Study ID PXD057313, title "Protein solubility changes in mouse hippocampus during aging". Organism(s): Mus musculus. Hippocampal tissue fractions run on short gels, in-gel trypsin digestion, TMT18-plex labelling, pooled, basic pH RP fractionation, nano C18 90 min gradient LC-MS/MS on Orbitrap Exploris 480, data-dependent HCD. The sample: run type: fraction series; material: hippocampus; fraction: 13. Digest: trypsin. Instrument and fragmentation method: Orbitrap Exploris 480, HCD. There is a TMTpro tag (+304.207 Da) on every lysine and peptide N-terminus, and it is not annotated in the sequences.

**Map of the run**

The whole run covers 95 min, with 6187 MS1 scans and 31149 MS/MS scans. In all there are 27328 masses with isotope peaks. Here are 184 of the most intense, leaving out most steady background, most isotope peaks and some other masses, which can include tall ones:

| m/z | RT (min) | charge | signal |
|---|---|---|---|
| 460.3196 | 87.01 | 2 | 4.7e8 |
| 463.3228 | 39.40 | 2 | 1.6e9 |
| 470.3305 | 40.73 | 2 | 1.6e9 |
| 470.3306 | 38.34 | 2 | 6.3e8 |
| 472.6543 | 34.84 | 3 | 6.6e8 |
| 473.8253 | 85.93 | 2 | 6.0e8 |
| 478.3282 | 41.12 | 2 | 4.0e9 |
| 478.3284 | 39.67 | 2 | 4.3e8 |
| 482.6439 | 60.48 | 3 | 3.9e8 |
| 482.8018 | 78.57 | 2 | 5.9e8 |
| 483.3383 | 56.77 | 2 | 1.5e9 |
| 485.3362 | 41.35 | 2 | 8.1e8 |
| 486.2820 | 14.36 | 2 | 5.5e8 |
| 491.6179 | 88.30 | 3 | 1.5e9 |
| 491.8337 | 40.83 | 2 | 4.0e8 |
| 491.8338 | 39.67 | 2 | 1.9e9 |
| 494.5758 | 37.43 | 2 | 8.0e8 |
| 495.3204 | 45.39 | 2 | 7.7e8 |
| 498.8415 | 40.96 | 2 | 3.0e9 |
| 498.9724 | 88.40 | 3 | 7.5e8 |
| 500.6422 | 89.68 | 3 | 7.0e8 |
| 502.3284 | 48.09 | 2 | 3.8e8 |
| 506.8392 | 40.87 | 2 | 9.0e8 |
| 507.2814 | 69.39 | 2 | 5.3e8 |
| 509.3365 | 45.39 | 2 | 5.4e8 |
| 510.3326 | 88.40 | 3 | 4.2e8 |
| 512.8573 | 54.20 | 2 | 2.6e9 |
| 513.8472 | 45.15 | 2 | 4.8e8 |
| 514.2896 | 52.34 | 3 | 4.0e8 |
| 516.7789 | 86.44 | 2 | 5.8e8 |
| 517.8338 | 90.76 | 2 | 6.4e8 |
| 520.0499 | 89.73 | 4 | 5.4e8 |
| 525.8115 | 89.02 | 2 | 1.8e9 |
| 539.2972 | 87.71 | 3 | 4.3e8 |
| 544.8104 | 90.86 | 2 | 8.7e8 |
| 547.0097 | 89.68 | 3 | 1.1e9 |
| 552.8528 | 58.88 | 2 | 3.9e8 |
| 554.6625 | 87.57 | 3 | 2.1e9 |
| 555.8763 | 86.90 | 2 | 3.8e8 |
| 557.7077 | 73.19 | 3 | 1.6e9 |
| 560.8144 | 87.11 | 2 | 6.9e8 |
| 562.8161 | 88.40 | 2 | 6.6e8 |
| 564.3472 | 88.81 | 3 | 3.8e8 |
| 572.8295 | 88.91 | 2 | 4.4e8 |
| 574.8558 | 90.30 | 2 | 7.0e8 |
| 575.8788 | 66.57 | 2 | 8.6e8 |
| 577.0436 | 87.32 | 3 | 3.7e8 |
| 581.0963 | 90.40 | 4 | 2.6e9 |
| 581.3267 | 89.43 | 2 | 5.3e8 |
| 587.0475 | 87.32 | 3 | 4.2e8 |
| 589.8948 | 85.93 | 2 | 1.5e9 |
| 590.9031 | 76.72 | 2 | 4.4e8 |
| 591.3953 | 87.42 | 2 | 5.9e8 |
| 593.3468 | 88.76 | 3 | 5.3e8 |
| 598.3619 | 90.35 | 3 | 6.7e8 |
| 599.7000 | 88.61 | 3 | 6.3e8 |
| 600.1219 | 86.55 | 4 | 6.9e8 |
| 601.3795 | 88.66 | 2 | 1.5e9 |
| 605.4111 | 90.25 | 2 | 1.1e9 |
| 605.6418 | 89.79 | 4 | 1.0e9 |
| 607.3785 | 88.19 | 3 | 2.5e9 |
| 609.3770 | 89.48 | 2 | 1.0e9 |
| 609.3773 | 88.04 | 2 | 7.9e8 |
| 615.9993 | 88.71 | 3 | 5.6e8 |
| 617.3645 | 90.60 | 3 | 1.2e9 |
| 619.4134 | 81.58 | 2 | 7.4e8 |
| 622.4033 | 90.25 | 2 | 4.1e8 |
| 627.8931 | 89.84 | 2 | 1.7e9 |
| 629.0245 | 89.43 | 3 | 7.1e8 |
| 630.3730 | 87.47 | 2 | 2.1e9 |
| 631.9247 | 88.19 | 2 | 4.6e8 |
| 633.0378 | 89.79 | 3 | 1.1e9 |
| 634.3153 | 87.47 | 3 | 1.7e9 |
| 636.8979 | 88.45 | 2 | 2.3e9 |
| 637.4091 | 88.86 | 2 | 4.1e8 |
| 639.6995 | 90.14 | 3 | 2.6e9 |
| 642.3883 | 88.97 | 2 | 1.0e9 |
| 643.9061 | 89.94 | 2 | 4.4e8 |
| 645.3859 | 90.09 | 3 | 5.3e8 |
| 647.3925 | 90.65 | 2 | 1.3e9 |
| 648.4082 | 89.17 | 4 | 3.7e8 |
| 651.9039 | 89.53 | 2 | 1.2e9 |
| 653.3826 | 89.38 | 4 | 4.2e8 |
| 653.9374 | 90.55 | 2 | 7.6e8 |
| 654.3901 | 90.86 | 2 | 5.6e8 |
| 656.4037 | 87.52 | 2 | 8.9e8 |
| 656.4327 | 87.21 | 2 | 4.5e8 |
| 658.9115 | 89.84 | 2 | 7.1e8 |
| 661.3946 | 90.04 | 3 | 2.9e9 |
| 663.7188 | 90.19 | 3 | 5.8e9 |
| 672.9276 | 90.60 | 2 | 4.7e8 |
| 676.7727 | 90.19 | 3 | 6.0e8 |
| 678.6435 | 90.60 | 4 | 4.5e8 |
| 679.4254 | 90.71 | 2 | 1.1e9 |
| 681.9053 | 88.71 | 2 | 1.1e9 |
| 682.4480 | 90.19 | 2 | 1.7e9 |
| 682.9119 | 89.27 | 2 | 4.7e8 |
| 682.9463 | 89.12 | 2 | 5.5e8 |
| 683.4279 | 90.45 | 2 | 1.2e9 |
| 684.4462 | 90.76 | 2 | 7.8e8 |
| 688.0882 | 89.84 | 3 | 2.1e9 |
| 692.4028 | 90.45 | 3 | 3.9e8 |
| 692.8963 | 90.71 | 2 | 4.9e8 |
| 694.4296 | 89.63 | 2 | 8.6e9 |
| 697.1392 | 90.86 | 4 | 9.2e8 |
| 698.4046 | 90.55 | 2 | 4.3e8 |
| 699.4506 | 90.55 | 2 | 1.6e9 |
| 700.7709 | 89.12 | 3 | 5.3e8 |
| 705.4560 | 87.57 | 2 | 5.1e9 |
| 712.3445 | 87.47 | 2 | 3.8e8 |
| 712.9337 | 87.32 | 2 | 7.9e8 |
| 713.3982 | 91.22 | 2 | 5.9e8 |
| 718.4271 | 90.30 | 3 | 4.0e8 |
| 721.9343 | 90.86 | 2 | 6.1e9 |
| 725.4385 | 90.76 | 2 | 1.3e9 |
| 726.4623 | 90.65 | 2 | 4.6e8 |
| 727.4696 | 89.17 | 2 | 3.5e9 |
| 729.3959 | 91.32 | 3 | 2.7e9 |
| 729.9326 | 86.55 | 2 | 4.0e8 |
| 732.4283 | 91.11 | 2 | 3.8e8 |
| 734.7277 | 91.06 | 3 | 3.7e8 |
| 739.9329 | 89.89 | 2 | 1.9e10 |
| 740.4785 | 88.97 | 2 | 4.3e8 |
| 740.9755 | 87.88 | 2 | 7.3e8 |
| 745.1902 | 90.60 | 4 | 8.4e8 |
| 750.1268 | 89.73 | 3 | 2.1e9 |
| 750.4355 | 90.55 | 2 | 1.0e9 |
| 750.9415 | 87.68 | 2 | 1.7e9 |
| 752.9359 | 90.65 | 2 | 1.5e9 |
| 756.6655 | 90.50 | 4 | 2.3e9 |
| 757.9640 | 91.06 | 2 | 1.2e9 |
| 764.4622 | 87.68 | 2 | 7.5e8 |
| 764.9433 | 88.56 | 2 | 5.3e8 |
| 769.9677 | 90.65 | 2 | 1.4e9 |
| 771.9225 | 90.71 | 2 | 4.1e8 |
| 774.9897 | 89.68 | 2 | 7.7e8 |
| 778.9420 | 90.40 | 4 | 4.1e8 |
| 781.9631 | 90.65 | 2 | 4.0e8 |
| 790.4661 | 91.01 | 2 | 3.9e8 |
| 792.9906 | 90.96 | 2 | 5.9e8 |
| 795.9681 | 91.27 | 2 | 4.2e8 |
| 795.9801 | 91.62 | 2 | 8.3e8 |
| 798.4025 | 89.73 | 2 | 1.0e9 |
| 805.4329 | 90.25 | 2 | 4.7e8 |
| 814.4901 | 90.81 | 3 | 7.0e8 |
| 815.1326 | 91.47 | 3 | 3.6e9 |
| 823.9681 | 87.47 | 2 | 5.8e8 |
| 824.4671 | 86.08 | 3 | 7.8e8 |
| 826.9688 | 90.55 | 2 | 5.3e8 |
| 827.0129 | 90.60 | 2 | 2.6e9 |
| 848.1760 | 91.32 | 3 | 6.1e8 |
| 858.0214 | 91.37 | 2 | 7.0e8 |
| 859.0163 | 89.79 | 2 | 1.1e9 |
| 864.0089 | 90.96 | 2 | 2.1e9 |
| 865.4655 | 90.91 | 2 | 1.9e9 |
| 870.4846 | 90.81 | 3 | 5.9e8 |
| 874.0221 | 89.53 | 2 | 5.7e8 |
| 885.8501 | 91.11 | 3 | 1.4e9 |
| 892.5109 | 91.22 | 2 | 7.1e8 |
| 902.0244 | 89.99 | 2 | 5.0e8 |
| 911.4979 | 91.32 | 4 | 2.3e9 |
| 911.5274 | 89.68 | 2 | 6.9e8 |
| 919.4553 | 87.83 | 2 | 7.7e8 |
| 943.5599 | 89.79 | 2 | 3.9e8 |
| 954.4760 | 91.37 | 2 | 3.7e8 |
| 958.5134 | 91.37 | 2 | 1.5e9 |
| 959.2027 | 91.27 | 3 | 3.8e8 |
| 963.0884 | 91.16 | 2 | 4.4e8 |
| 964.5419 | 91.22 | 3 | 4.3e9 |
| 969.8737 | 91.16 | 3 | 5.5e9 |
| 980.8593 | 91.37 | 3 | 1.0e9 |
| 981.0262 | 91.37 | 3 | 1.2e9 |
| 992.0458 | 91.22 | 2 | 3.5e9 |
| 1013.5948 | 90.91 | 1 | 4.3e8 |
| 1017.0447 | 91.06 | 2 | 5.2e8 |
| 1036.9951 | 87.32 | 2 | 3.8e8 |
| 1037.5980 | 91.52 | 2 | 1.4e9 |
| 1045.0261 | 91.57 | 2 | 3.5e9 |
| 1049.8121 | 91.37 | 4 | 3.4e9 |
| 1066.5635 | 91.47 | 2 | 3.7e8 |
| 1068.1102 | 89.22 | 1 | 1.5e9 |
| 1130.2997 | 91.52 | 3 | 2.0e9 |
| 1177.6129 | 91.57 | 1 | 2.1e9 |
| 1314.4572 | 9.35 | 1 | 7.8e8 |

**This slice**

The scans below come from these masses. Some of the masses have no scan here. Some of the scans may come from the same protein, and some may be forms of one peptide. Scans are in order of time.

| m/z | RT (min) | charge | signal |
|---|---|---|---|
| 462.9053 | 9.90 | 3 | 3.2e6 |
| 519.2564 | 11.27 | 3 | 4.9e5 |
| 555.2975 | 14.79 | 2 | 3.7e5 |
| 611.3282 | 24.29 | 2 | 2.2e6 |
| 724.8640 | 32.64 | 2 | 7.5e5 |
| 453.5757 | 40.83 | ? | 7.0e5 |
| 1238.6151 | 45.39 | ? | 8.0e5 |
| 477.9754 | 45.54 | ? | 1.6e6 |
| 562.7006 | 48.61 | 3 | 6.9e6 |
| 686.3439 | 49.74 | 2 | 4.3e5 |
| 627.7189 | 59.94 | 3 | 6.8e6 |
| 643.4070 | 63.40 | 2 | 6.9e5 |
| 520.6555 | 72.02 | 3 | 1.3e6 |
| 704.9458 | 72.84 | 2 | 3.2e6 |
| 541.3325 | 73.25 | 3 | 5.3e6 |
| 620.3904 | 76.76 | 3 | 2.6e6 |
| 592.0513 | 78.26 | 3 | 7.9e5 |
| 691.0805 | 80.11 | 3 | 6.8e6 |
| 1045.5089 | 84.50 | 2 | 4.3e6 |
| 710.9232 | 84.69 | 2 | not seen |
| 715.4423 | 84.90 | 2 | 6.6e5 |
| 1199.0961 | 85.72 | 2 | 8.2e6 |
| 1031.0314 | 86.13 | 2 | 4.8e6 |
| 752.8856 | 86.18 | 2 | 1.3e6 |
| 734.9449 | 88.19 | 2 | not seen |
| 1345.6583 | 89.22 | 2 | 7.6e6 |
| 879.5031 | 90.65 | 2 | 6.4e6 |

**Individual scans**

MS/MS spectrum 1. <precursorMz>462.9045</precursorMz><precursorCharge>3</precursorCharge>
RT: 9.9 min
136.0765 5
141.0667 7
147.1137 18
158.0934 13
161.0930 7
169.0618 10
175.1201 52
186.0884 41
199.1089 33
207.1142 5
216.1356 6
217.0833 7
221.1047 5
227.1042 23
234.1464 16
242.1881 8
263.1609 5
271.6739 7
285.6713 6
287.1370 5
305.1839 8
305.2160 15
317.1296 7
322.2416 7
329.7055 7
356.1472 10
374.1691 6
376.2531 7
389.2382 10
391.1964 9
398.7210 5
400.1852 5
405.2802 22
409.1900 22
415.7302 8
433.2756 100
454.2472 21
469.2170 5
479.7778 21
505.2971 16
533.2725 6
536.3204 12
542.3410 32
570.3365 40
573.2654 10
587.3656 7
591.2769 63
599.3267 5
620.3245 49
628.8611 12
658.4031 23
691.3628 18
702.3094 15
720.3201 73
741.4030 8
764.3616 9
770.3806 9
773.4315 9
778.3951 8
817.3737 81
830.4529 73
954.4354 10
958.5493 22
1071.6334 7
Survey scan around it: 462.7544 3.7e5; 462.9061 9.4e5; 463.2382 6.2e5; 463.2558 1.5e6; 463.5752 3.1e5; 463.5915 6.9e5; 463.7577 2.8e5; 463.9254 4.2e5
Peptide: QHPEEASER
Certainty: very high, 98%
Protein: Tight junction protein 1 (Tjp1, P39447)
Annotation: y1-NH3 = 158.0934; y1 = 175.1201; internal PE-CO = 199.1089; internal SE = 217.0833; internal PE = 227.1042; b2 2+ = 285.6713; y2-NH3 = 287.1370; whole tag = 305.2160; internal PEE = 356.1472; y3-NH3 = 374.1691; y3 = 391.1964; b4 2+ = 398.7210; y7-H2O 2+ = 400.1852; a1 = 405.2802; y7 2+ = 409.1900; b1 = 433.2756; b7-H2O 2+ = 533.2725; a2 = 542.3410; b2 = 570.3365; y5-H2O = 573.2654; y5 = 591.2769; y6-H2O = 702.3094; y6 = 720.3201; y7 = 817.3737; y8 = 954.4354

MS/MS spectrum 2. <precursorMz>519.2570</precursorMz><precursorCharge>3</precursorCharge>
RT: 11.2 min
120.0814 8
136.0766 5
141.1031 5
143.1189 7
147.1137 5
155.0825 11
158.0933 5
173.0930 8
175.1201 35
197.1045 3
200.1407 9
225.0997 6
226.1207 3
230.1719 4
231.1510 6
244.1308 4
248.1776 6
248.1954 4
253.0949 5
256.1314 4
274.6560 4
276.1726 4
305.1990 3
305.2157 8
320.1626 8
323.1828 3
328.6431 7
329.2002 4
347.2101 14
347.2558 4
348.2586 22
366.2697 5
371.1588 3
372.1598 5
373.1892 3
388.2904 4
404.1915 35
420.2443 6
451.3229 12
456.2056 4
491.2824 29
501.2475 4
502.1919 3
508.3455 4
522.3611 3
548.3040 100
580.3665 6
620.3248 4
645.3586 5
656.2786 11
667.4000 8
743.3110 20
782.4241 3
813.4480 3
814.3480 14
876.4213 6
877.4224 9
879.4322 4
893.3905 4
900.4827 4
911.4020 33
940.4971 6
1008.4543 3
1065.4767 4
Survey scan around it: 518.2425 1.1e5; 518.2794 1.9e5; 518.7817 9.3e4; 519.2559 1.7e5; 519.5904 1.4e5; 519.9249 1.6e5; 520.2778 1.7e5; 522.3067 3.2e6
Peptide: ADGPPASHDGGDR
Certainty: very high, 99%
Protein: TBC1 domain family member 10B (Tbc1d10b, Q8BHL3)
Annotation: internal GP = 155.0825; y1-NH3 = 158.0933; y1 = 175.1201; internal SH-CO = 197.1045; internal SH = 225.0997; internal HD = 253.0949; internal PAS = 256.1314; whole tag = 305.2157; y6 2+ = 328.6431; a1 = 348.2586; y7 2+ = 372.1598; y4 = 404.1915; y9 2+ = 456.2056; b2 = 491.2824; y5-NH3 = 502.1919; b3 = 548.3040; b4 = 645.3586; y6 = 656.2786; y7 = 743.3110; b6 = 813.4480; y8 = 814.3480; y9-H2O = 893.3905; b7 = 900.4827; y9 = 911.4020; y10 = 1008.4543; y11 = 1065.4767

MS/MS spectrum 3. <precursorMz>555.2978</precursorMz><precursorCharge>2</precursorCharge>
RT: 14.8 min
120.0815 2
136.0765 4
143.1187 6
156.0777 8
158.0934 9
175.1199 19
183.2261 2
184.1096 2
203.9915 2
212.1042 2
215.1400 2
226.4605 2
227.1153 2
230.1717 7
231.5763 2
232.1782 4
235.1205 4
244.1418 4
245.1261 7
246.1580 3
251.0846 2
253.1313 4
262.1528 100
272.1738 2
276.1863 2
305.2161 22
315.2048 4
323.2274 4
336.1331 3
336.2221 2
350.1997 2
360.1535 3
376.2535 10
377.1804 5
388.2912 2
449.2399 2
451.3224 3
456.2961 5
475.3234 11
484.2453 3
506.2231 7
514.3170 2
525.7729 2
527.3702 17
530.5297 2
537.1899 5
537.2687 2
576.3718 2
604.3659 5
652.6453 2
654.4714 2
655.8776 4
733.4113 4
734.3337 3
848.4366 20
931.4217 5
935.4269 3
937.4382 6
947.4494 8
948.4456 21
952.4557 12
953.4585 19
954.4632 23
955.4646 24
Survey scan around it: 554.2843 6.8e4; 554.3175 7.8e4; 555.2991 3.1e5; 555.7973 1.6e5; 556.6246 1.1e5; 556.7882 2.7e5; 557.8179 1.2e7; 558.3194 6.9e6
Peptide: AVEEDSR
Certainty: very high, 99%
Protein: Dual E2 ubiquitin-conjugating enzyme/E3 ubiquitin-protein ligase BIRC6 (Birc6, O88738)
Annotation: y1-NH3 = 158.0934; y1 = 175.1199; y2-H2O = 244.1418; y2-NH3 = 245.1261; y2 = 262.1528; whole tag = 305.2161; y3-NH3 = 360.1535; b1 = 376.2535; y3 = 377.1804; b2 = 475.3234; y4 = 506.2231; a3 = 576.3718; b3 = 604.3659; b4 = 733.4113; y6 = 734.3337; b5 = 848.4366

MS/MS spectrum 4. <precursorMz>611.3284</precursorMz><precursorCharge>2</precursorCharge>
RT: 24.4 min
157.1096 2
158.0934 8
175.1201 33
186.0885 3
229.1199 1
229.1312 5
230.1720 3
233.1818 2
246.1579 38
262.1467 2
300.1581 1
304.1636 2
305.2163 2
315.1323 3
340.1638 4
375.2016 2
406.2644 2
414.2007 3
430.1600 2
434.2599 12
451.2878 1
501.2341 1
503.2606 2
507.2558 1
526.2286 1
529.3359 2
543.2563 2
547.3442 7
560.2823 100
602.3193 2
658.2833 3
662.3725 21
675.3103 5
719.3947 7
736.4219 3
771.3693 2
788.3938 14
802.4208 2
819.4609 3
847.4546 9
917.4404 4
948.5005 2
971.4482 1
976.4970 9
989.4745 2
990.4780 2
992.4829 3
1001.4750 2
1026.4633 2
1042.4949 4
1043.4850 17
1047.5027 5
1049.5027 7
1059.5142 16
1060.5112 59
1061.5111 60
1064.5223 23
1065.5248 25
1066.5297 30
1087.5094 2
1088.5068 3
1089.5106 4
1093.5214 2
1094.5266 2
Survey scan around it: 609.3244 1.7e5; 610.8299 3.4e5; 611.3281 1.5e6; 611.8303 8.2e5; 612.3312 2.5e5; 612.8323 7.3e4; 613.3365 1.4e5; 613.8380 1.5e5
Peptide: ELDGQEAR
Certainty: very high, 99%
Protein: E3 ubiquitin-protein ligase MYCBP2 (Mycbp2, Q7TPH6)
Annotation: y1-H2O = 157.1096; y1-NH3 = 158.0934; y1 = 175.1201; internal GQ = 186.0885; internal LD = 229.1199; y2-NH3 = 229.1312; y2 = 246.1579; whole tag = 305.2163; internal GQE = 315.1323; y3 = 375.2016; a1 = 406.2644; internal LDGQ = 414.2007; internal DGQE = 430.1600; b1 = 434.2599; y4 = 503.2606; b2-H2O = 529.3359; y5-NH3 = 543.2563; b2 = 547.3442; y5 = 560.2823; precursor-H2O 2+ = 602.3193; y6-NH3 = 658.2833; b3 = 662.3725; y6 = 675.3103; b4 = 719.3947; y7-NH3 = 771.3693; y7 = 788.3938; a5 = 819.4609; b5 = 847.4546; a6 = 948.5005; b6 = 976.4970

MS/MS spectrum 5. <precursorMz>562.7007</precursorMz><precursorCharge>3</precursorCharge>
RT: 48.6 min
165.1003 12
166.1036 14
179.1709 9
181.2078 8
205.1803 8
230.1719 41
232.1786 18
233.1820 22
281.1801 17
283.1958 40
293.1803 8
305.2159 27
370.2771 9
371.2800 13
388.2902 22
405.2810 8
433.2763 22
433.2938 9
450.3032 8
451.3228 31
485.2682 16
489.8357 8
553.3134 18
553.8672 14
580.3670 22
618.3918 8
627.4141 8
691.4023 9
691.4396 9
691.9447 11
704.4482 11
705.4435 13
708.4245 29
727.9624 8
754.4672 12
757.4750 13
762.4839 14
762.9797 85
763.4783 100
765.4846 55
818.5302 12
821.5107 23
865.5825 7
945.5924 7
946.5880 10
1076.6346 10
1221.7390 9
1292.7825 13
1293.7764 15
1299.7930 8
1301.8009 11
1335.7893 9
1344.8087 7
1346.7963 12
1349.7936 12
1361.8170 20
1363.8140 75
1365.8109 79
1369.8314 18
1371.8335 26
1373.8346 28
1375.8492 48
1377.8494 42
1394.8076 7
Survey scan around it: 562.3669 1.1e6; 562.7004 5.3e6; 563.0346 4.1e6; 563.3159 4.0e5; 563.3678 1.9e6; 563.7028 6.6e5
Peptide: QKIAGEK
Certainty: moderate, 70%
Protein: Zinc finger protein 354B (Znf354b, Q9QXT9), if the peptide is right
Annotation: whole tag = 305.2159; a1 = 405.2810; b1 = 433.2763; b2 2+ = 433.2938; y1 = 451.3228; b3 2+ = 489.8357; b5 2+ = 553.8672; y2 = 580.3670; b6 2+ = 618.3918; y6 2+ = 627.4141; y4-NH3 = 691.4023; y4 = 708.4245; y5 = 821.5107; b2 = 865.5825

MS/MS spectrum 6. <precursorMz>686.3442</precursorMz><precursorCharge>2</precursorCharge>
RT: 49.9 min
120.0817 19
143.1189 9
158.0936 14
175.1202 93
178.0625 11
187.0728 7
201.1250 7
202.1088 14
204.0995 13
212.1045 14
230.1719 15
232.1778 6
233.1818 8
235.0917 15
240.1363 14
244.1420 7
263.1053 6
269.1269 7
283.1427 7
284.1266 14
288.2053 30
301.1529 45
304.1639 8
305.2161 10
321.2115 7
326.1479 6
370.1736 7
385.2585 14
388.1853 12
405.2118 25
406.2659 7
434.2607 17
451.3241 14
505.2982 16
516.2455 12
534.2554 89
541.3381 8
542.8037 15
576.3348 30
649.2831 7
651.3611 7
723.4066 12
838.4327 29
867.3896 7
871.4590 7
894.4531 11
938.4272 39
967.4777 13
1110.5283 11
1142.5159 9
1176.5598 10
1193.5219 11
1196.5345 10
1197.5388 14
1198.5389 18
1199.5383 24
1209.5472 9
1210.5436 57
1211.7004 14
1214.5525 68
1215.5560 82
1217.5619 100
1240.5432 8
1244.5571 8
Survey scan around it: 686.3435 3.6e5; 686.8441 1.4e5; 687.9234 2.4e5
Peptide: EAAFDETER
Certainty: very high, 99%
Protein: Antiviral innate immune response receptor RIG-I (Rigi, Q6Q899)
Annotation: F immonium = 120.0817; y1-NH3 = 158.0936; y1 = 175.1202; y2 = 304.1639; whole tag = 305.2161; y3-NH3 = 388.1853; y3 = 405.2118; a1 = 406.2659; b1 = 434.2607; b2 = 505.2982; y4-H2O = 516.2455; y4 = 534.2554; b3 = 576.3348; y5 = 649.2831; b4 = 723.4066; b5 = 838.4327; y7 = 867.3896; y8 = 938.4272; b6 = 967.4777

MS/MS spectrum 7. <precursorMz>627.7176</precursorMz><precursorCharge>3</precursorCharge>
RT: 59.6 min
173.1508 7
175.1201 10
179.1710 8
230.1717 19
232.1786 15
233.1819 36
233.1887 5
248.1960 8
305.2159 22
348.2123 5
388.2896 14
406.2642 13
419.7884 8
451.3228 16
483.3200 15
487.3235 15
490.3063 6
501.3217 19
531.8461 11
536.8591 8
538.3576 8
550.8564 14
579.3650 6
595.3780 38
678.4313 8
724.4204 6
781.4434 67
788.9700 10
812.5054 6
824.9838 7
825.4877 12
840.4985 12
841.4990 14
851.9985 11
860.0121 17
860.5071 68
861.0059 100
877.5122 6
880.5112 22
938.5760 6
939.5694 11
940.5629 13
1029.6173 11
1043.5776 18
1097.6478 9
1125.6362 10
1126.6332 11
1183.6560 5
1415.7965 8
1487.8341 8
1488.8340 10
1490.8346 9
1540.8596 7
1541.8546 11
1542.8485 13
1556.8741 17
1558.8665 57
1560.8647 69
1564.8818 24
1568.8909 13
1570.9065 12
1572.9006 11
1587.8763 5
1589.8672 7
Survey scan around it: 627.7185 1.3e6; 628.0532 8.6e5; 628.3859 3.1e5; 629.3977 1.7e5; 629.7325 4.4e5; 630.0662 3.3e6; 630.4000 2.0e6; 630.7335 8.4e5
Peptide: TKYVGEGSK
Certainty: very high, 99%
Protein: Protein TANC2 (Tanc2, A2A690)
Annotation: whole tag = 305.2159; b1 = 406.2642; b2 2+ = 419.7884; y1 = 451.3228; b3 2+ = 501.3217; y2 = 538.3576; b4 2+ = 550.8564; b5 2+ = 579.3650; y3 = 595.3780; y4 = 724.4204; y5 = 781.4434; y6 = 880.5112; y7 = 1043.5776

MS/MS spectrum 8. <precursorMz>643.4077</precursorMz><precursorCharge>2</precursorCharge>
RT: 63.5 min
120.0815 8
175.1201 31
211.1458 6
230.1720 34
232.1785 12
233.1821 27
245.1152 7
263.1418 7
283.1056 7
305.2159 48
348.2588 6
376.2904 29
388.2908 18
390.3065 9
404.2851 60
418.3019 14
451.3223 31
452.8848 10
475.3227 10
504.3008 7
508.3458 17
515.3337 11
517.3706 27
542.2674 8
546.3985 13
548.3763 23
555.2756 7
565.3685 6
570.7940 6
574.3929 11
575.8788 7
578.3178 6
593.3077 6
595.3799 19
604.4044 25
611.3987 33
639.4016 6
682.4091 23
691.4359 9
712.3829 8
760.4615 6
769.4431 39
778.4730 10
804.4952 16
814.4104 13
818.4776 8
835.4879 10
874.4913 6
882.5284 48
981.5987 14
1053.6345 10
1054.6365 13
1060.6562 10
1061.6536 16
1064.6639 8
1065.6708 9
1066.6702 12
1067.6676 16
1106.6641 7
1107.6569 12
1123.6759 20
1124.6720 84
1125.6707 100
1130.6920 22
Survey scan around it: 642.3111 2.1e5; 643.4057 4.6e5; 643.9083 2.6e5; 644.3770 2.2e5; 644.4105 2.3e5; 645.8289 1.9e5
Peptide: VLSSSGK
Certainty: very high, 99%
Protein: Striated muscle-specific serine/threonine-protein kinase (Speg, Q62407)
Annotation: whole tag = 305.2159; a1 = 376.2904; b1 = 404.2851; y1 = 451.3223; y2 = 508.3458; b2 = 517.3706; y3 = 595.3799; b3 = 604.4044; y4 = 682.4091; b4 = 691.4359; b5-H2O = 760.4615; y5 = 769.4431; b5 = 778.4730; b6 = 835.4879; y6 = 882.5284

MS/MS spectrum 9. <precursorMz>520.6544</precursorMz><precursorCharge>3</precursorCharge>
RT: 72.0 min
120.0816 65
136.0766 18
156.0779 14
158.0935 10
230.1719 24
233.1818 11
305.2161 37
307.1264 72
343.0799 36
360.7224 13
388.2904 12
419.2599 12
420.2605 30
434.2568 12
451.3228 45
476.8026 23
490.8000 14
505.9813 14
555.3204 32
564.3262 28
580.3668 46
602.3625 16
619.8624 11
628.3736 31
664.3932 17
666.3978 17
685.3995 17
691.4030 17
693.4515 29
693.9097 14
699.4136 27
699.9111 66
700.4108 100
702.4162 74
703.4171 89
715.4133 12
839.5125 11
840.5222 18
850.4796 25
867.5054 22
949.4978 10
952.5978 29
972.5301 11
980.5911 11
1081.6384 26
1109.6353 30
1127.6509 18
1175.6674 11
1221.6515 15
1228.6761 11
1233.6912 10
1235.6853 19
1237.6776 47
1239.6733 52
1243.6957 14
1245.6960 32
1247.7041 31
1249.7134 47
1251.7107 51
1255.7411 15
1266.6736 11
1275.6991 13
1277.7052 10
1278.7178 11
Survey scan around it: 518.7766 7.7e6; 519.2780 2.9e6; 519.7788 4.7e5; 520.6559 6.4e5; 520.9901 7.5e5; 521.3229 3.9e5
Peptide: RGTTFLEK
Certainty: low, 50%
Protein: Torsin-1A-interacting protein 1 (Tor1aip1, Q921T2), if the peptide is right
Annotation: F immonium = 120.0816; whole tag = 305.2161; b4 2+ = 360.7224; b5 2+ = 434.2568; y1 = 451.3228; b6 2+ = 490.8000; b7 2+ = 555.3204; y2 = 580.3668; b3-NH3 = 602.3625; y3 = 693.4515; b4-NH3 = 703.4171; a5 = 839.5125; y4 = 840.5222; b5-NH3 = 850.4796; b5 = 867.5054; a6 = 952.5978; b6 = 980.5911; y7-H2O = 1081.6384; b7 = 1109.6353

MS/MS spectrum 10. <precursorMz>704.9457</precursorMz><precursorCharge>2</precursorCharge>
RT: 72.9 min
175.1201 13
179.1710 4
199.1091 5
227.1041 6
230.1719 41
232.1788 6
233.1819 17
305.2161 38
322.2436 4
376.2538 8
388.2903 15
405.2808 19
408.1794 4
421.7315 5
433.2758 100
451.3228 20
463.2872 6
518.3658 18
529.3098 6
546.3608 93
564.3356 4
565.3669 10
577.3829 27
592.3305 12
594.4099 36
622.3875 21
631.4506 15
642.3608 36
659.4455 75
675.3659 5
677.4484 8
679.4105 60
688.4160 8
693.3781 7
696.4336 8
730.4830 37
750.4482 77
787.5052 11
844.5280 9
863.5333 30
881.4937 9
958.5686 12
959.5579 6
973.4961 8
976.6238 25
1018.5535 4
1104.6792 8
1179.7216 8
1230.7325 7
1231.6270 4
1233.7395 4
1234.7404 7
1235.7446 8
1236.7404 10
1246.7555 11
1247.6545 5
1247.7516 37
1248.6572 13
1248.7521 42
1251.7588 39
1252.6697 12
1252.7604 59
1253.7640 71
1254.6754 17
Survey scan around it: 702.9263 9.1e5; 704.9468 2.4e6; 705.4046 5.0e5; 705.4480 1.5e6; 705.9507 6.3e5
Peptide: QLIAGGNK
Certainty: very high, 99%
Protein: Phosphopentomutase (Pgm2, Q7TSV4)
Annotation: whole tag = 305.2161; a1 = 405.2808; b1 = 433.2758; y1 = 451.3228; a2 = 518.3658; b2 = 546.3608; y2 = 565.3669; y3 = 622.3875; a3 = 631.4506; b3 = 659.4455; y4 = 679.4105; precursor-NH3 2+ = 696.4336; b4 = 730.4830; y5 = 750.4482; b5 = 787.5052; b6 = 844.5280; y6 = 863.5333; b7 = 958.5686; y7 = 976.6238

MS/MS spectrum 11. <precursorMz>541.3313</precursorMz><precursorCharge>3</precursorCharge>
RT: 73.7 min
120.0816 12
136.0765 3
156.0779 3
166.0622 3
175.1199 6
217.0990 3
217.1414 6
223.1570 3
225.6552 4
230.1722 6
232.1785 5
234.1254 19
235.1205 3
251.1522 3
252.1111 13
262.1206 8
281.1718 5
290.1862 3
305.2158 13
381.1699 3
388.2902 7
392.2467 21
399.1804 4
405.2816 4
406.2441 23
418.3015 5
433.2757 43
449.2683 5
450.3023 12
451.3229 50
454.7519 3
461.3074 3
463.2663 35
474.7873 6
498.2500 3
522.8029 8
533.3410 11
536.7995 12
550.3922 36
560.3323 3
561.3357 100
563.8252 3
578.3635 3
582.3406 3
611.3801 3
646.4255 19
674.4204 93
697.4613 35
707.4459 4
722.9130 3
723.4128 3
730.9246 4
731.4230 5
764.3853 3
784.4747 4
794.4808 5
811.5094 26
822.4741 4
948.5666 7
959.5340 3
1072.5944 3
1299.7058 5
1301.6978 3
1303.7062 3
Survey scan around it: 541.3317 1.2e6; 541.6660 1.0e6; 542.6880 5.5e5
Peptide: QQLHNFVK
Certainty: very high, 99%
Protein: Arf-GAP with coiled-coil, ANK repeat and PH domain-containing protein (Acap3, Q6NXL5)
Annotation: F immonium = 120.0816; internal LH-CO = 223.1570; internal NF-CO = 234.1254; internal LH = 251.1522; internal HN = 252.1111; internal NF = 262.1206; whole tag = 305.2158; internal HNF = 399.1804; a1 = 405.2816; b4 2+ = 406.2441; b1 = 433.2757; y1 = 451.3229; b5-NH3 2+ = 454.7519; b5 2+ = 463.2663; y5 2+ = 474.7873; internal HNFV = 498.2500; a2 = 533.3410; b6 2+ = 536.7995; y2 = 550.3922; b2 = 561.3357; a3 = 646.4255; b3 = 674.4204; y3 = 697.4613; y4-NH3 = 794.4808; y4 = 811.5094; y5 = 948.5666; b6 = 1072.5944

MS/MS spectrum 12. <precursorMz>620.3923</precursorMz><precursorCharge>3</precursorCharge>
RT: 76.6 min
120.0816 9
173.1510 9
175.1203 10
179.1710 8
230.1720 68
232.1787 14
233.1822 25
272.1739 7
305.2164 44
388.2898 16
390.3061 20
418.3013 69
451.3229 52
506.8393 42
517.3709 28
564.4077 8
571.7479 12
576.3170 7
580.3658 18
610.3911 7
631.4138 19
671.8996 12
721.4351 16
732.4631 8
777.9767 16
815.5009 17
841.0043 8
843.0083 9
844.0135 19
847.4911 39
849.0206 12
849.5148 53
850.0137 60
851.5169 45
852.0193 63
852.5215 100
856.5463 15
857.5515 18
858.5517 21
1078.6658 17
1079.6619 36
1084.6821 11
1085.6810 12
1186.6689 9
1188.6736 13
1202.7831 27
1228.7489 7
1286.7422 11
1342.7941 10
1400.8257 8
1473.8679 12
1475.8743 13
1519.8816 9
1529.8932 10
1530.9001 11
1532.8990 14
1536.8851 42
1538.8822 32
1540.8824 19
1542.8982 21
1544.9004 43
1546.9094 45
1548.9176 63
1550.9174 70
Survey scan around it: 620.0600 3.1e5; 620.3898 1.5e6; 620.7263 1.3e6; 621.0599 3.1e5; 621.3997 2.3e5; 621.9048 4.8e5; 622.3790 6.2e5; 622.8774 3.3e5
Peptide: LVNTDKEK
Certainty: very high, 99%
Protein: SEC24 homolog D, COPII coat complex component (Sec24d, Q6NXL1)
Annotation: whole tag = 305.2164; a1 = 390.3061; b1 = 418.3013; y1 = 451.3229; y3 2+ = 506.8393; b2 = 517.3709; y2 = 580.3658; b3 = 631.4138; y6 2+ = 671.8996; y7 2+ = 721.4351; b4 = 732.4631; b5 = 847.4911; y5 = 1228.7489; y6 = 1342.7941

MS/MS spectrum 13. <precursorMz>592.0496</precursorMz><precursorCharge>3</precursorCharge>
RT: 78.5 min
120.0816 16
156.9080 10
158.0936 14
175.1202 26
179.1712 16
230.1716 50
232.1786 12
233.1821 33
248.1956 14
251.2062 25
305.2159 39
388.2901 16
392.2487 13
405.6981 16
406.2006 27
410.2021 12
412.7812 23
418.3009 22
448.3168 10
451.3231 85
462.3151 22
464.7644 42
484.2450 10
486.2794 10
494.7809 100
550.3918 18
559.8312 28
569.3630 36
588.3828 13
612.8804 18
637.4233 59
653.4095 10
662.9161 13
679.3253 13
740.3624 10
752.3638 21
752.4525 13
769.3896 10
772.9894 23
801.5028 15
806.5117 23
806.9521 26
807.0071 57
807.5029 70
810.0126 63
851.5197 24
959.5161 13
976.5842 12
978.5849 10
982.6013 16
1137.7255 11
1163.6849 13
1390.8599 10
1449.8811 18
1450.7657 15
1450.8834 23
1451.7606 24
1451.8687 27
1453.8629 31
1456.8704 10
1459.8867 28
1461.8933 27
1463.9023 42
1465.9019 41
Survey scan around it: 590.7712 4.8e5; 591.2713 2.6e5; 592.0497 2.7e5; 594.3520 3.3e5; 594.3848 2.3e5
Peptide: SKVVDSVK
Certainty: very high, 99%
Protein: AKT-interacting protein (Aktip, Q64362)
Annotation: whole tag = 305.2159; b1 = 392.2487; b2 2+ = 412.7812; y1 = 451.3231; b3 2+ = 462.3151; y2 = 550.3918; b5 2+ = 569.3630; b6 2+ = 612.8804; y3 = 637.4233; b7-H2O 2+ = 653.4095; y4 = 752.4525; y5 = 851.5197; b5 = 1137.7255

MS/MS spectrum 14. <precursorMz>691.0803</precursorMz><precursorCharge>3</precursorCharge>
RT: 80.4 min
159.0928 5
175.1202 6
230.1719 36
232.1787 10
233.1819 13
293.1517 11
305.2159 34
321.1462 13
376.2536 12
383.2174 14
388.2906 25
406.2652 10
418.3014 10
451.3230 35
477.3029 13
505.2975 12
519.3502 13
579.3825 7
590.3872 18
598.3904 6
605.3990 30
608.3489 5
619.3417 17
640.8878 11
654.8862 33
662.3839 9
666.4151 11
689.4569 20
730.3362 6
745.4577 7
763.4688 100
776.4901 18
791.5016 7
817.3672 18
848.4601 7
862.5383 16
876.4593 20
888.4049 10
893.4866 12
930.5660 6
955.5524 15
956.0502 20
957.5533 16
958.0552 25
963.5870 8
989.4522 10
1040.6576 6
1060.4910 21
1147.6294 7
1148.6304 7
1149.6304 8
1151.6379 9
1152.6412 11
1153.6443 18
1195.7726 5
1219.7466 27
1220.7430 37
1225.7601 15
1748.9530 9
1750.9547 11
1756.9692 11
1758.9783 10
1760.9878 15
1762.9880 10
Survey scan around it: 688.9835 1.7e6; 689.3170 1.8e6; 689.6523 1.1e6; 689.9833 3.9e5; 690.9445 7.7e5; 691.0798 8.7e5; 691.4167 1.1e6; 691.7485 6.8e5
Peptide: AENAWKPSQK
Certainty: very high, 99%
Protein: Eukaryotic translation initiation factor 4 gamma 3 (Eif4g3, Q80XI3)
Annotation: W immonium = 159.0928; whole tag = 305.2159; b1 = 376.2536; y1 = 451.3230; a2 = 477.3029; b2 = 505.2975; y2 = 579.3825; y5 2+ = 598.3904; b3 = 619.3417; b6 2+ = 654.8862; y3 = 666.4151; y4-H2O = 745.4577; y4 = 763.4688; a5 = 848.4601; b5 = 876.4593; y5 = 1195.7726

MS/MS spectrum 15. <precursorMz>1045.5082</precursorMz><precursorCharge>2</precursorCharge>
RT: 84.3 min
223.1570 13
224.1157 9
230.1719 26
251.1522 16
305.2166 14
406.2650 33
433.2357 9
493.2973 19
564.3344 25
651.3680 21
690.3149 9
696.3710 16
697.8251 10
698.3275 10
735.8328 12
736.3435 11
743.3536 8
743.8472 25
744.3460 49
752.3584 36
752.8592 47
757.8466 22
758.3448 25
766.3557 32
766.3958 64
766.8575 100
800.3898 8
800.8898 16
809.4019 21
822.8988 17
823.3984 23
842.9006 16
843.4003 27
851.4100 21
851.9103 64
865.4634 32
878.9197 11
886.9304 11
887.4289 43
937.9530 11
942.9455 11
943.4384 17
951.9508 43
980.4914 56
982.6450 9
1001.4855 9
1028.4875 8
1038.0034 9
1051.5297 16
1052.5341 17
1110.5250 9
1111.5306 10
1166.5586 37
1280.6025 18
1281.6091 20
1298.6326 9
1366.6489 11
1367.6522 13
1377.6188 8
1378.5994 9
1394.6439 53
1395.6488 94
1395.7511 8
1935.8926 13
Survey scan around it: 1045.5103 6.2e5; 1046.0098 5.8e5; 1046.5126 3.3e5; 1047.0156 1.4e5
Peptide: TSASDVDADNNHLGAEVA
Certainty: very high, 99%
Protein: Semaphorin-4A (Sema4a, Q62178)
Annotation: whole tag = 305.2166; b1 = 406.2650; b2 = 493.2973; b3 = 564.3344; b4 = 651.3680; y7 = 696.3710; b12-NH3 2+ = 757.8466; b12-NH3 2+ isotope = 758.3448; b12 2+ = 766.3557; b5 = 766.3958; b13 2+ = 822.8988; b13 2+ isotope = 823.3984; b14-NH3 2+ = 842.9006; b14-NH3 2+ isotope = 843.4003; b14 2+ = 851.4100; b6 = 865.4634; b15 2+ = 886.9304; b16-NH3 2+ = 942.9455; b7 = 980.4914; b8 = 1051.5297; b8 isotope = 1052.5341; y11 = 1110.5250; y11 isotope = 1111.5306; b9 = 1166.5586; b10 = 1280.6025; b10 isotope = 1281.6091; a11 = 1366.6489; a11 isotope = 1367.6522; b11-NH3 = 1377.6188; b11 = 1394.6439

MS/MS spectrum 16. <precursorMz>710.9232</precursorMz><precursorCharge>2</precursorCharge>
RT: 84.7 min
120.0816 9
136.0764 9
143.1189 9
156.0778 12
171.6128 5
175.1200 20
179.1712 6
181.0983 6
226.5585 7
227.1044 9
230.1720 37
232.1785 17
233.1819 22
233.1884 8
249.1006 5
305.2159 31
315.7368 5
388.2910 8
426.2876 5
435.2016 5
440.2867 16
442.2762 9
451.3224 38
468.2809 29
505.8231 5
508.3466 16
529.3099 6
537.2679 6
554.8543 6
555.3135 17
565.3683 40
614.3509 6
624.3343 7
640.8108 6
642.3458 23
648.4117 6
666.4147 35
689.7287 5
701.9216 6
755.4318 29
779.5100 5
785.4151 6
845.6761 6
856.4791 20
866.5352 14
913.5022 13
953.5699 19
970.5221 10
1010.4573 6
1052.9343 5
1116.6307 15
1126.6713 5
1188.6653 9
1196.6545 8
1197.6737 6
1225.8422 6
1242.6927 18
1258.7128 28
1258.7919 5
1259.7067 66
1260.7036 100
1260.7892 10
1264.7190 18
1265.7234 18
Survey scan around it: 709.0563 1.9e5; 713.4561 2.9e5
Peptide: YSSLTGGK
Certainty: very high, 99%
Protein: Pleckstrin homology-like domain family B member 2 (Phldb2, Q8K1N2)
Annotation: Y immonium = 136.0764; whole tag = 305.2159; a1 = 440.2867; y1 = 451.3224; b1 = 468.2809; y2 = 508.3466; b2 = 555.3135; y3 = 565.3683; a3 = 614.3509; b3-H2O = 624.3343; b3 = 642.3458; y4 = 666.4147; precursor-H2O 2+ = 701.9216; b4 = 755.4318; b5 = 856.4791; y6 = 866.5352; b6 = 913.5022; y7 = 953.5699; b7 = 970.5221

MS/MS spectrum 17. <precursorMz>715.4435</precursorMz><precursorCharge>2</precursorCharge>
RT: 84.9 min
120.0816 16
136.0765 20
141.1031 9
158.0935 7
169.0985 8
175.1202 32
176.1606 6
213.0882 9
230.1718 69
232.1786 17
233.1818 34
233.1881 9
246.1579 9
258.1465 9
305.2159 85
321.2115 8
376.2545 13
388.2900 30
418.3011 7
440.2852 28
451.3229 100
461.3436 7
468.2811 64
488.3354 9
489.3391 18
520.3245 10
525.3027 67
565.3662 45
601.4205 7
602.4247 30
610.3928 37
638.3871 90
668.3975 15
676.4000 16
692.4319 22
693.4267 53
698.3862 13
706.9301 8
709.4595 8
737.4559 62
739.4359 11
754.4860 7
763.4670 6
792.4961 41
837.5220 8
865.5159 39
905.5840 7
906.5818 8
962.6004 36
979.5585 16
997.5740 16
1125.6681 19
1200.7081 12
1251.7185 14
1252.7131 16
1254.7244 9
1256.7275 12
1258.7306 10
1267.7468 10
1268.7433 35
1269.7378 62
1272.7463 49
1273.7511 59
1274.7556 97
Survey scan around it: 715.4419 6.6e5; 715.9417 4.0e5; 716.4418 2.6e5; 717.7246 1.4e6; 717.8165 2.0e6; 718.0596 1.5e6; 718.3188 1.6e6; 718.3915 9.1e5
Peptide: YGIVQNK
Certainty: very high, 99%
Protein: Probable ubiquitin carboxyl-terminal hydrolase MINDY-4 (Mindy4, Q3UQI9)
Annotation: Y immonium = 136.0765; whole tag = 305.2159; a1 = 440.2852; y1 = 451.3229; b1 = 468.2811; b2 = 525.3027; y2 = 565.3662; a3 = 610.3928; b3 = 638.3871; y3-NH3 = 676.4000; y3 = 693.4267; precursor-NH3 2+ = 706.9301; a4 = 709.4595; b4 = 737.4559; y4 = 792.4961; a5 = 837.5220; b5 = 865.5159; y5 = 905.5840; y5 isotope = 906.5818; y6 = 962.6004; b6 = 979.5585

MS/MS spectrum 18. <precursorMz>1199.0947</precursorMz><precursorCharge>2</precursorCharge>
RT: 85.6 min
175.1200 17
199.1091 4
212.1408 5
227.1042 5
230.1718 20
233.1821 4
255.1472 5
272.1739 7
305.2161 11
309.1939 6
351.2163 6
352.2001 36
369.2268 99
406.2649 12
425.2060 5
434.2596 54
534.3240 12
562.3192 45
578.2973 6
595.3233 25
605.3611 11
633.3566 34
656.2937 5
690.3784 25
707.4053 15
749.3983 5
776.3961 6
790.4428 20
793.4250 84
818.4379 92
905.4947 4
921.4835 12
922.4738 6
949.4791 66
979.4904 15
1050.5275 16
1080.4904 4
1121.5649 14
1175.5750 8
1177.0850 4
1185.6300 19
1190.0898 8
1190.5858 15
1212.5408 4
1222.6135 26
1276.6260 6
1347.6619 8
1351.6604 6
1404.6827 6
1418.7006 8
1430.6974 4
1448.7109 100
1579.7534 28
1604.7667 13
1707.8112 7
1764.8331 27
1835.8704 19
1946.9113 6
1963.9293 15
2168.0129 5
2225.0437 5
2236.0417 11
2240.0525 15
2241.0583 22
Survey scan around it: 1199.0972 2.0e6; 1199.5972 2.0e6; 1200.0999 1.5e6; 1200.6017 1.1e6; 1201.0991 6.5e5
Peptide: EQAGQMPETAAGEPTPEPPR
Certainty: very high, 99%
Protein: Eukaryotic translation initiation factor 4 gamma 3 (Eif4g3, Q80XI3)
Annotation: y1 = 175.1200; internal PT = 199.1091; internal PE = 227.1042; y2-NH3 = 255.1472; y2 = 272.1739; whole tag = 305.2161; y3-H2O = 351.2163; y3-NH3 = 352.2001; y3 = 369.2268; a1 = 406.2649; internal EPTP = 425.2060; b1 = 434.2596; a2 = 534.3240; b2 = 562.3192; y5-NH3 = 578.2973; y5 = 595.3233; a3 = 605.3611; b3 = 633.3566; b4 = 690.3784; y7-NH3 = 776.3961; a5 = 790.4428; y7 = 793.4250; b5 = 818.4379; a6 = 921.4835; y8 = 922.4738; b6 = 949.4791; y9 = 979.4904; y10 = 1050.5275; y11 = 1121.5649; b8 = 1175.5750; precursor-H2O 2+ = 1190.0898; precursor-NH3 2+ = 1190.5858; y12 = 1222.6135; b9 = 1276.6260; b10 = 1347.6619; y13 = 1351.6604; b11 = 1418.7006; y14-H2O = 1430.6974; y14 = 1448.7109; y15 = 1579.7534; b13 = 1604.7667; y16 = 1707.8112; y17 = 1764.8331; y18 = 1835.8704; y19-NH3 = 1946.9113; y19 = 1963.9293

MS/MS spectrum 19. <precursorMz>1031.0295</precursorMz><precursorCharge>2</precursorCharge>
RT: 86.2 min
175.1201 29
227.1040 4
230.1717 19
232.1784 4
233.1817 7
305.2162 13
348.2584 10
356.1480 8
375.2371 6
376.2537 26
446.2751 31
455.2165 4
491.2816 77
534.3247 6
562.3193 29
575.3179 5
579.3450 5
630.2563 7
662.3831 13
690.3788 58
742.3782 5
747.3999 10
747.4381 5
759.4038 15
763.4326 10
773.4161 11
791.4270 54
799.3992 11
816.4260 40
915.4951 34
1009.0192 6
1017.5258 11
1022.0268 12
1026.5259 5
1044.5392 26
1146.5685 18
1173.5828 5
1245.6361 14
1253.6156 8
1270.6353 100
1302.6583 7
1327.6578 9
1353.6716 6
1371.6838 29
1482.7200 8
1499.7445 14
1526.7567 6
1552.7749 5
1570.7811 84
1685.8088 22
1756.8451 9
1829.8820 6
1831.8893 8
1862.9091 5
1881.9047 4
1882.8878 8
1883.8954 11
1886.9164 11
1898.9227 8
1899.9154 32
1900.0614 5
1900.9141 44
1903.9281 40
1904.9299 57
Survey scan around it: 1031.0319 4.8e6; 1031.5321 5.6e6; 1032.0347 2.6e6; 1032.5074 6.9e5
Peptide: ADAQTPEEVGPSEASLR
Certainty: very high, 99%
Protein: Vacuolar ATPase assembly protein VMA22 (Vma22, Q8VE99)
Annotation: y1 = 175.1201; internal PE = 227.1040; whole tag = 305.2162; a1 = 348.2584; internal PEE = 356.1480; y3 = 375.2371; b1 = 376.2537; y4 = 446.2751; internal PEEV = 455.2165; b2 = 491.2816; a3 = 534.3247; b3 = 562.3193; y5 = 575.3179; a4 = 662.3831; b4 = 690.3788; y7-NH3 = 742.3782; y7 = 759.4038; a5 = 763.4326; b5-H2O = 773.4161; b5 = 791.4270; y8-NH3 = 799.3992; y8 = 816.4260; y9 = 915.4951; b7 = 1017.5258; precursor-H2O 2+ = 1022.0268; y10-H2O = 1026.5259; y10 = 1044.5392; b8 = 1146.5685; y11 = 1173.5828; b9 = 1245.6361; y12-NH3 = 1253.6156; y12 = 1270.6353; b10 = 1302.6583; y13-H2O = 1353.6716; y13 = 1371.6838; y14-NH3 = 1482.7200; y14 = 1499.7445; y15-H2O = 1552.7749; y15 = 1570.7811; y16 = 1685.8088; b15-NH3 = 1756.8451

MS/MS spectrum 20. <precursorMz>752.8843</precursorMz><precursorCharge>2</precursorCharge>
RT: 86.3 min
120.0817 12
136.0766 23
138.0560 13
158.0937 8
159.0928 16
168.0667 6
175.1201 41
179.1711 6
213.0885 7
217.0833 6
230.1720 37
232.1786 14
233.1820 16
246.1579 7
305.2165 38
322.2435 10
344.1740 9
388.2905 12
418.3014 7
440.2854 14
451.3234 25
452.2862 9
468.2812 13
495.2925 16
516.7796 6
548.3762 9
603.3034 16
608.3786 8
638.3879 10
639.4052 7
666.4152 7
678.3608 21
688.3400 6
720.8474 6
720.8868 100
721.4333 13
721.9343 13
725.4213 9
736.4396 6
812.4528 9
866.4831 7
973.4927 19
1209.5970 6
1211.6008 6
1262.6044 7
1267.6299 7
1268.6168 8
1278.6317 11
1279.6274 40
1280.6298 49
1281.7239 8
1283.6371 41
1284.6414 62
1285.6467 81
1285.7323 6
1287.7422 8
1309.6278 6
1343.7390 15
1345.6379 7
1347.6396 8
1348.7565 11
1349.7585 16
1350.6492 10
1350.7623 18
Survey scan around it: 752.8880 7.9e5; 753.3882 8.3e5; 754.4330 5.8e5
Peptide: YGLSSM(+15.99)QGWR
Certainty: high, 90%
Protein: Protein phosphatase 1B (Ppm1b, Q99NF7) (or a close relative)
Annotation: Y immonium = 136.0766; y1-NH3 = 158.0937; W immonium = 159.0928; y1 = 175.1201; whole tag = 305.2165; y2-NH3 = 344.1740; a1 = 440.2854; b1 = 468.2812; b3 = 638.3879; precursor-CH4SO 2+ = 720.8868; b4 = 725.4213; b5 = 812.4528; y9-CH4SO = 973.4927

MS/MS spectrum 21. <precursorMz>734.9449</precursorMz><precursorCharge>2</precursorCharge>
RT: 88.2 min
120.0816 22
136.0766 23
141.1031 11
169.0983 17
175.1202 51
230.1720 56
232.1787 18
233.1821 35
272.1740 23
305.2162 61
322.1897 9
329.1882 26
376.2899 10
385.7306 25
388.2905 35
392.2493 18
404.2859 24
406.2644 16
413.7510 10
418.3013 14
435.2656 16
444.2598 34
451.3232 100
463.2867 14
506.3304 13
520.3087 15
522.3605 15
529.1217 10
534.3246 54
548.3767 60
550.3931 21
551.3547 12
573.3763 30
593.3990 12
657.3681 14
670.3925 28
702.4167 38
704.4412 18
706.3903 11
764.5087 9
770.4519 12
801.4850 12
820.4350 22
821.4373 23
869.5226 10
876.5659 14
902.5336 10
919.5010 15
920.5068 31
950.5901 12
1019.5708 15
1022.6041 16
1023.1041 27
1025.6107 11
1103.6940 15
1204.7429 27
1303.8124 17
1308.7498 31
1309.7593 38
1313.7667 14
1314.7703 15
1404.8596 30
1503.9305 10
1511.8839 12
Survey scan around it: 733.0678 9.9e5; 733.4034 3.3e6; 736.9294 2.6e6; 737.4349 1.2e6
Peptide: SQWNVVK
Certainty: high, 90%
Protein: SEC14 domain and spectrin repeat-containing protein 1 (Sestd1, Q80UK0)
Annotation: whole tag = 305.2162; b1 = 392.2493; y1 = 451.3232; b2 = 520.3087; y2 = 550.3931; b3 = 706.3903; b4 = 820.4350; b5 = 919.5010

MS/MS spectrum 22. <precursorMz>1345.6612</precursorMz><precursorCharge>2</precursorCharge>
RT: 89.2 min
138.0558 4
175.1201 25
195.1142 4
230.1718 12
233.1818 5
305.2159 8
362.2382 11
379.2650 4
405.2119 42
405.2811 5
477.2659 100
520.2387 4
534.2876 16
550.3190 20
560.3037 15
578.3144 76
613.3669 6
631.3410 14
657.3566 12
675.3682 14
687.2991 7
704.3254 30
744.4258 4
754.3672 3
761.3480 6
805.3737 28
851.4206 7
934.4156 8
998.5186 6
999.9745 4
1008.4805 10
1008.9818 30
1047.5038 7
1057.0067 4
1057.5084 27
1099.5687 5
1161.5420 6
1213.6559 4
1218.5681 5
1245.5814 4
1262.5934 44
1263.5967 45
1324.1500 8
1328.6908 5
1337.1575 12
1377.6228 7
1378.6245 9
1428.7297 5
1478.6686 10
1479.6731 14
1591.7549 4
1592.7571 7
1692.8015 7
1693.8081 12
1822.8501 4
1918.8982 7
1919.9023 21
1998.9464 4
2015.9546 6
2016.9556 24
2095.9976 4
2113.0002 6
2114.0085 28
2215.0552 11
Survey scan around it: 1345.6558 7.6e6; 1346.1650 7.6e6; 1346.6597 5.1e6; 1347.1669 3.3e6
Peptide: GDTPPPETITDTNLETPSDTER
Certainty: very high, 99%
Protein: Capping protein inhibiting regulator of actin like (Cracdl, E9Q3M9)
Annotation: y1 = 175.1201; internal PP = 195.1142; whole tag = 305.2159; b1 = 362.2382; y3 = 405.2119; b2 = 477.2659; y4 = 520.2387; a3 = 550.3190; b3-H2O = 560.3037; b3 = 578.3144; b4-H2O = 657.3566; b4 = 675.3682; y6-NH3 = 687.2991; y6 = 704.3254; y7 = 805.3737; y8 = 934.4156; b7 = 998.5186; y18-NH3 2+ = 999.9745; y18 2+ = 1008.4805; y9 = 1047.5038; y19 2+ = 1057.0067; b8 = 1099.5687; y10 = 1161.5420; y11 = 1262.5934; y11 isotope = 1263.5967; precursor-NH3 2+ = 1337.1575; y12 = 1377.6228; y12 isotope = 1378.6245; b11 = 1428.7297; y13 = 1478.6686; y13 isotope = 1479.6731; y14 = 1591.7549; y14 isotope = 1592.7571; y15 = 1692.8015; y15 isotope = 1693.8081; y17 = 1918.8982; y18 = 2015.9546; y19-NH3 = 2095.9976; y19 = 2113.0002

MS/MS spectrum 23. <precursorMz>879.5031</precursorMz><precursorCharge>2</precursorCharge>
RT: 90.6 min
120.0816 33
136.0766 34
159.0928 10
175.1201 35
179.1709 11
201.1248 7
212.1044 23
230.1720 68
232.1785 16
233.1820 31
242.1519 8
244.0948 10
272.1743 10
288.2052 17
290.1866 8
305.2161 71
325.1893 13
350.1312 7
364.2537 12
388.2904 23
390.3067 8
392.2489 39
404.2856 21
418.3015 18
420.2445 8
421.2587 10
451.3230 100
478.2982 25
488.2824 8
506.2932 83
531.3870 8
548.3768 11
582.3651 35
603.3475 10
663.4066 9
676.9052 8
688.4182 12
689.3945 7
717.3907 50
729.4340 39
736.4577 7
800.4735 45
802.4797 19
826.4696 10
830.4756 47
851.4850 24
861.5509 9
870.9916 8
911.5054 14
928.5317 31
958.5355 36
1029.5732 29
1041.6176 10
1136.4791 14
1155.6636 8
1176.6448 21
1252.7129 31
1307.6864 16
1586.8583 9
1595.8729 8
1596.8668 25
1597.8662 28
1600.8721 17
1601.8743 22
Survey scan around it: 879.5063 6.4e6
Peptide: SNPNIQAFMK
Certainty: very high, 99%
Protein: Beta-hexosaminidase subunit alpha (Hexa, P29416)
Annotation: F immonium = 120.0816; internal NP = 212.1044; internal IQ = 242.1519; whole tag = 305.2161; internal PNI = 325.1893; a1 = 364.2537; b1 = 392.2489; y1 = 451.3230; a2 = 478.2982; b2-H2O = 488.2824; b2 = 506.2932; y2 = 582.3651; b3 = 603.3475; a4 = 689.3945; b4 = 717.3907; y3 = 729.4340; y4 = 800.4735; a5 = 802.4797; b5 = 830.4756; precursor-NH3 2+ = 870.9916; y5-NH3 = 911.5054; y5 = 928.5317; b6 = 958.5355; b7 = 1029.5732; y6 = 1041.6176; y7 = 1155.6636; b8 = 1176.6448; y8 = 1252.7129; b9 = 1307.6864

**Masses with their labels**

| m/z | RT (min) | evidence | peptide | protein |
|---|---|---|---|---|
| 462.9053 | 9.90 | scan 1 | QHPEEASER | Tjp1 |
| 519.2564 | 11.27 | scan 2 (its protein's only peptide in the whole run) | ADGPPASHDGGDR | Tbc1d10b (rests on one peptide) |
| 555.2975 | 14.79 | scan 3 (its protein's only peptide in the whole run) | AVEEDSR | Birc6 (rests on one peptide) |
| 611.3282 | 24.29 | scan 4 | ELDGQEAR | Mycbp2 |
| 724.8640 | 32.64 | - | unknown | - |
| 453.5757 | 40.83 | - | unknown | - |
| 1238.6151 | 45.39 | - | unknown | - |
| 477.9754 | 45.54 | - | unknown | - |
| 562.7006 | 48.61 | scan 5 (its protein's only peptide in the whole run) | QKIAGEK (uncertain) | Znf354b, if the peptide is right (rests on one peptide) |
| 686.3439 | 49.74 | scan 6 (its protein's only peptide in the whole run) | EAAFDETER | Rigi (rests on one peptide) |
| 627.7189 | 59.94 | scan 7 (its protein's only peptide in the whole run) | TKYVGEGSK | Tanc2 (rests on one peptide) |
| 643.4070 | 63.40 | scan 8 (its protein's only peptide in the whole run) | VLSSSGK | Speg (rests on one peptide) |
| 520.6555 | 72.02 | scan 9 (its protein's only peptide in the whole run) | RGTTFLEK (uncertain) | Tor1aip1, if the peptide is right (rests on one peptide) |
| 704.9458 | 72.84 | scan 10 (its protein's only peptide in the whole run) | QLIAGGNK | Pgm2 (rests on one peptide) |
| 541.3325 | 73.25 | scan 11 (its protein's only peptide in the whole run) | QQLHNFVK | Acap3 (rests on one peptide) |
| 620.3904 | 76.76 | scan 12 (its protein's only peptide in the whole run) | LVNTDKEK | Sec24d (rests on one peptide) |
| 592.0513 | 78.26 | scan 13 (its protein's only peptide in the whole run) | SKVVDSVK | Aktip (rests on one peptide) |
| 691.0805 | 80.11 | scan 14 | AENAWKPSQK | Eif4g3 |
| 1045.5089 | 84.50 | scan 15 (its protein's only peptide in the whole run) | TSASDVDADNNHLGAEVA | Sema4a (rests on one peptide) |
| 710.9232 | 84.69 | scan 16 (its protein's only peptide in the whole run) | YSSLTGGK | Phldb2 (rests on one peptide) |
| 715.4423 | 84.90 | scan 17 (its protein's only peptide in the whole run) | YGIVQNK | Mindy4 (rests on one peptide) |
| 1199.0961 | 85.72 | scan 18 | EQAGQMPETAAGEPTPEPPR | Eif4g3 |
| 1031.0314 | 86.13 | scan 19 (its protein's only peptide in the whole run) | ADAQTPEEVGPSEASLR | Vma22 (rests on one peptide) |
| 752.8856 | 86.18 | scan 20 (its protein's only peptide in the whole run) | YGLSSM(+15.99)QGWR | Ppm1b (or a close relative) (rests on one peptide) |
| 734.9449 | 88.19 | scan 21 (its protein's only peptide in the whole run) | SQWNVVK | Sestd1 (rests on one peptide) |
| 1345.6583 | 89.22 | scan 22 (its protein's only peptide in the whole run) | GDTPPPETITDTNLETPSDTER | Cracdl (rests on one peptide) |
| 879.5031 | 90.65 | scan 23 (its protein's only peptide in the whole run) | SNPNIQAFMK | Hexa (rests on one peptide) |

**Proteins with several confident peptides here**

- Scans 14 and 18: 2 peptides of Eukaryotic translation initiation factor 4 gamma 3 (Eif4g3, Q80XI3). These scans cover residues 245-264 and 724-733 of its 1579 residues.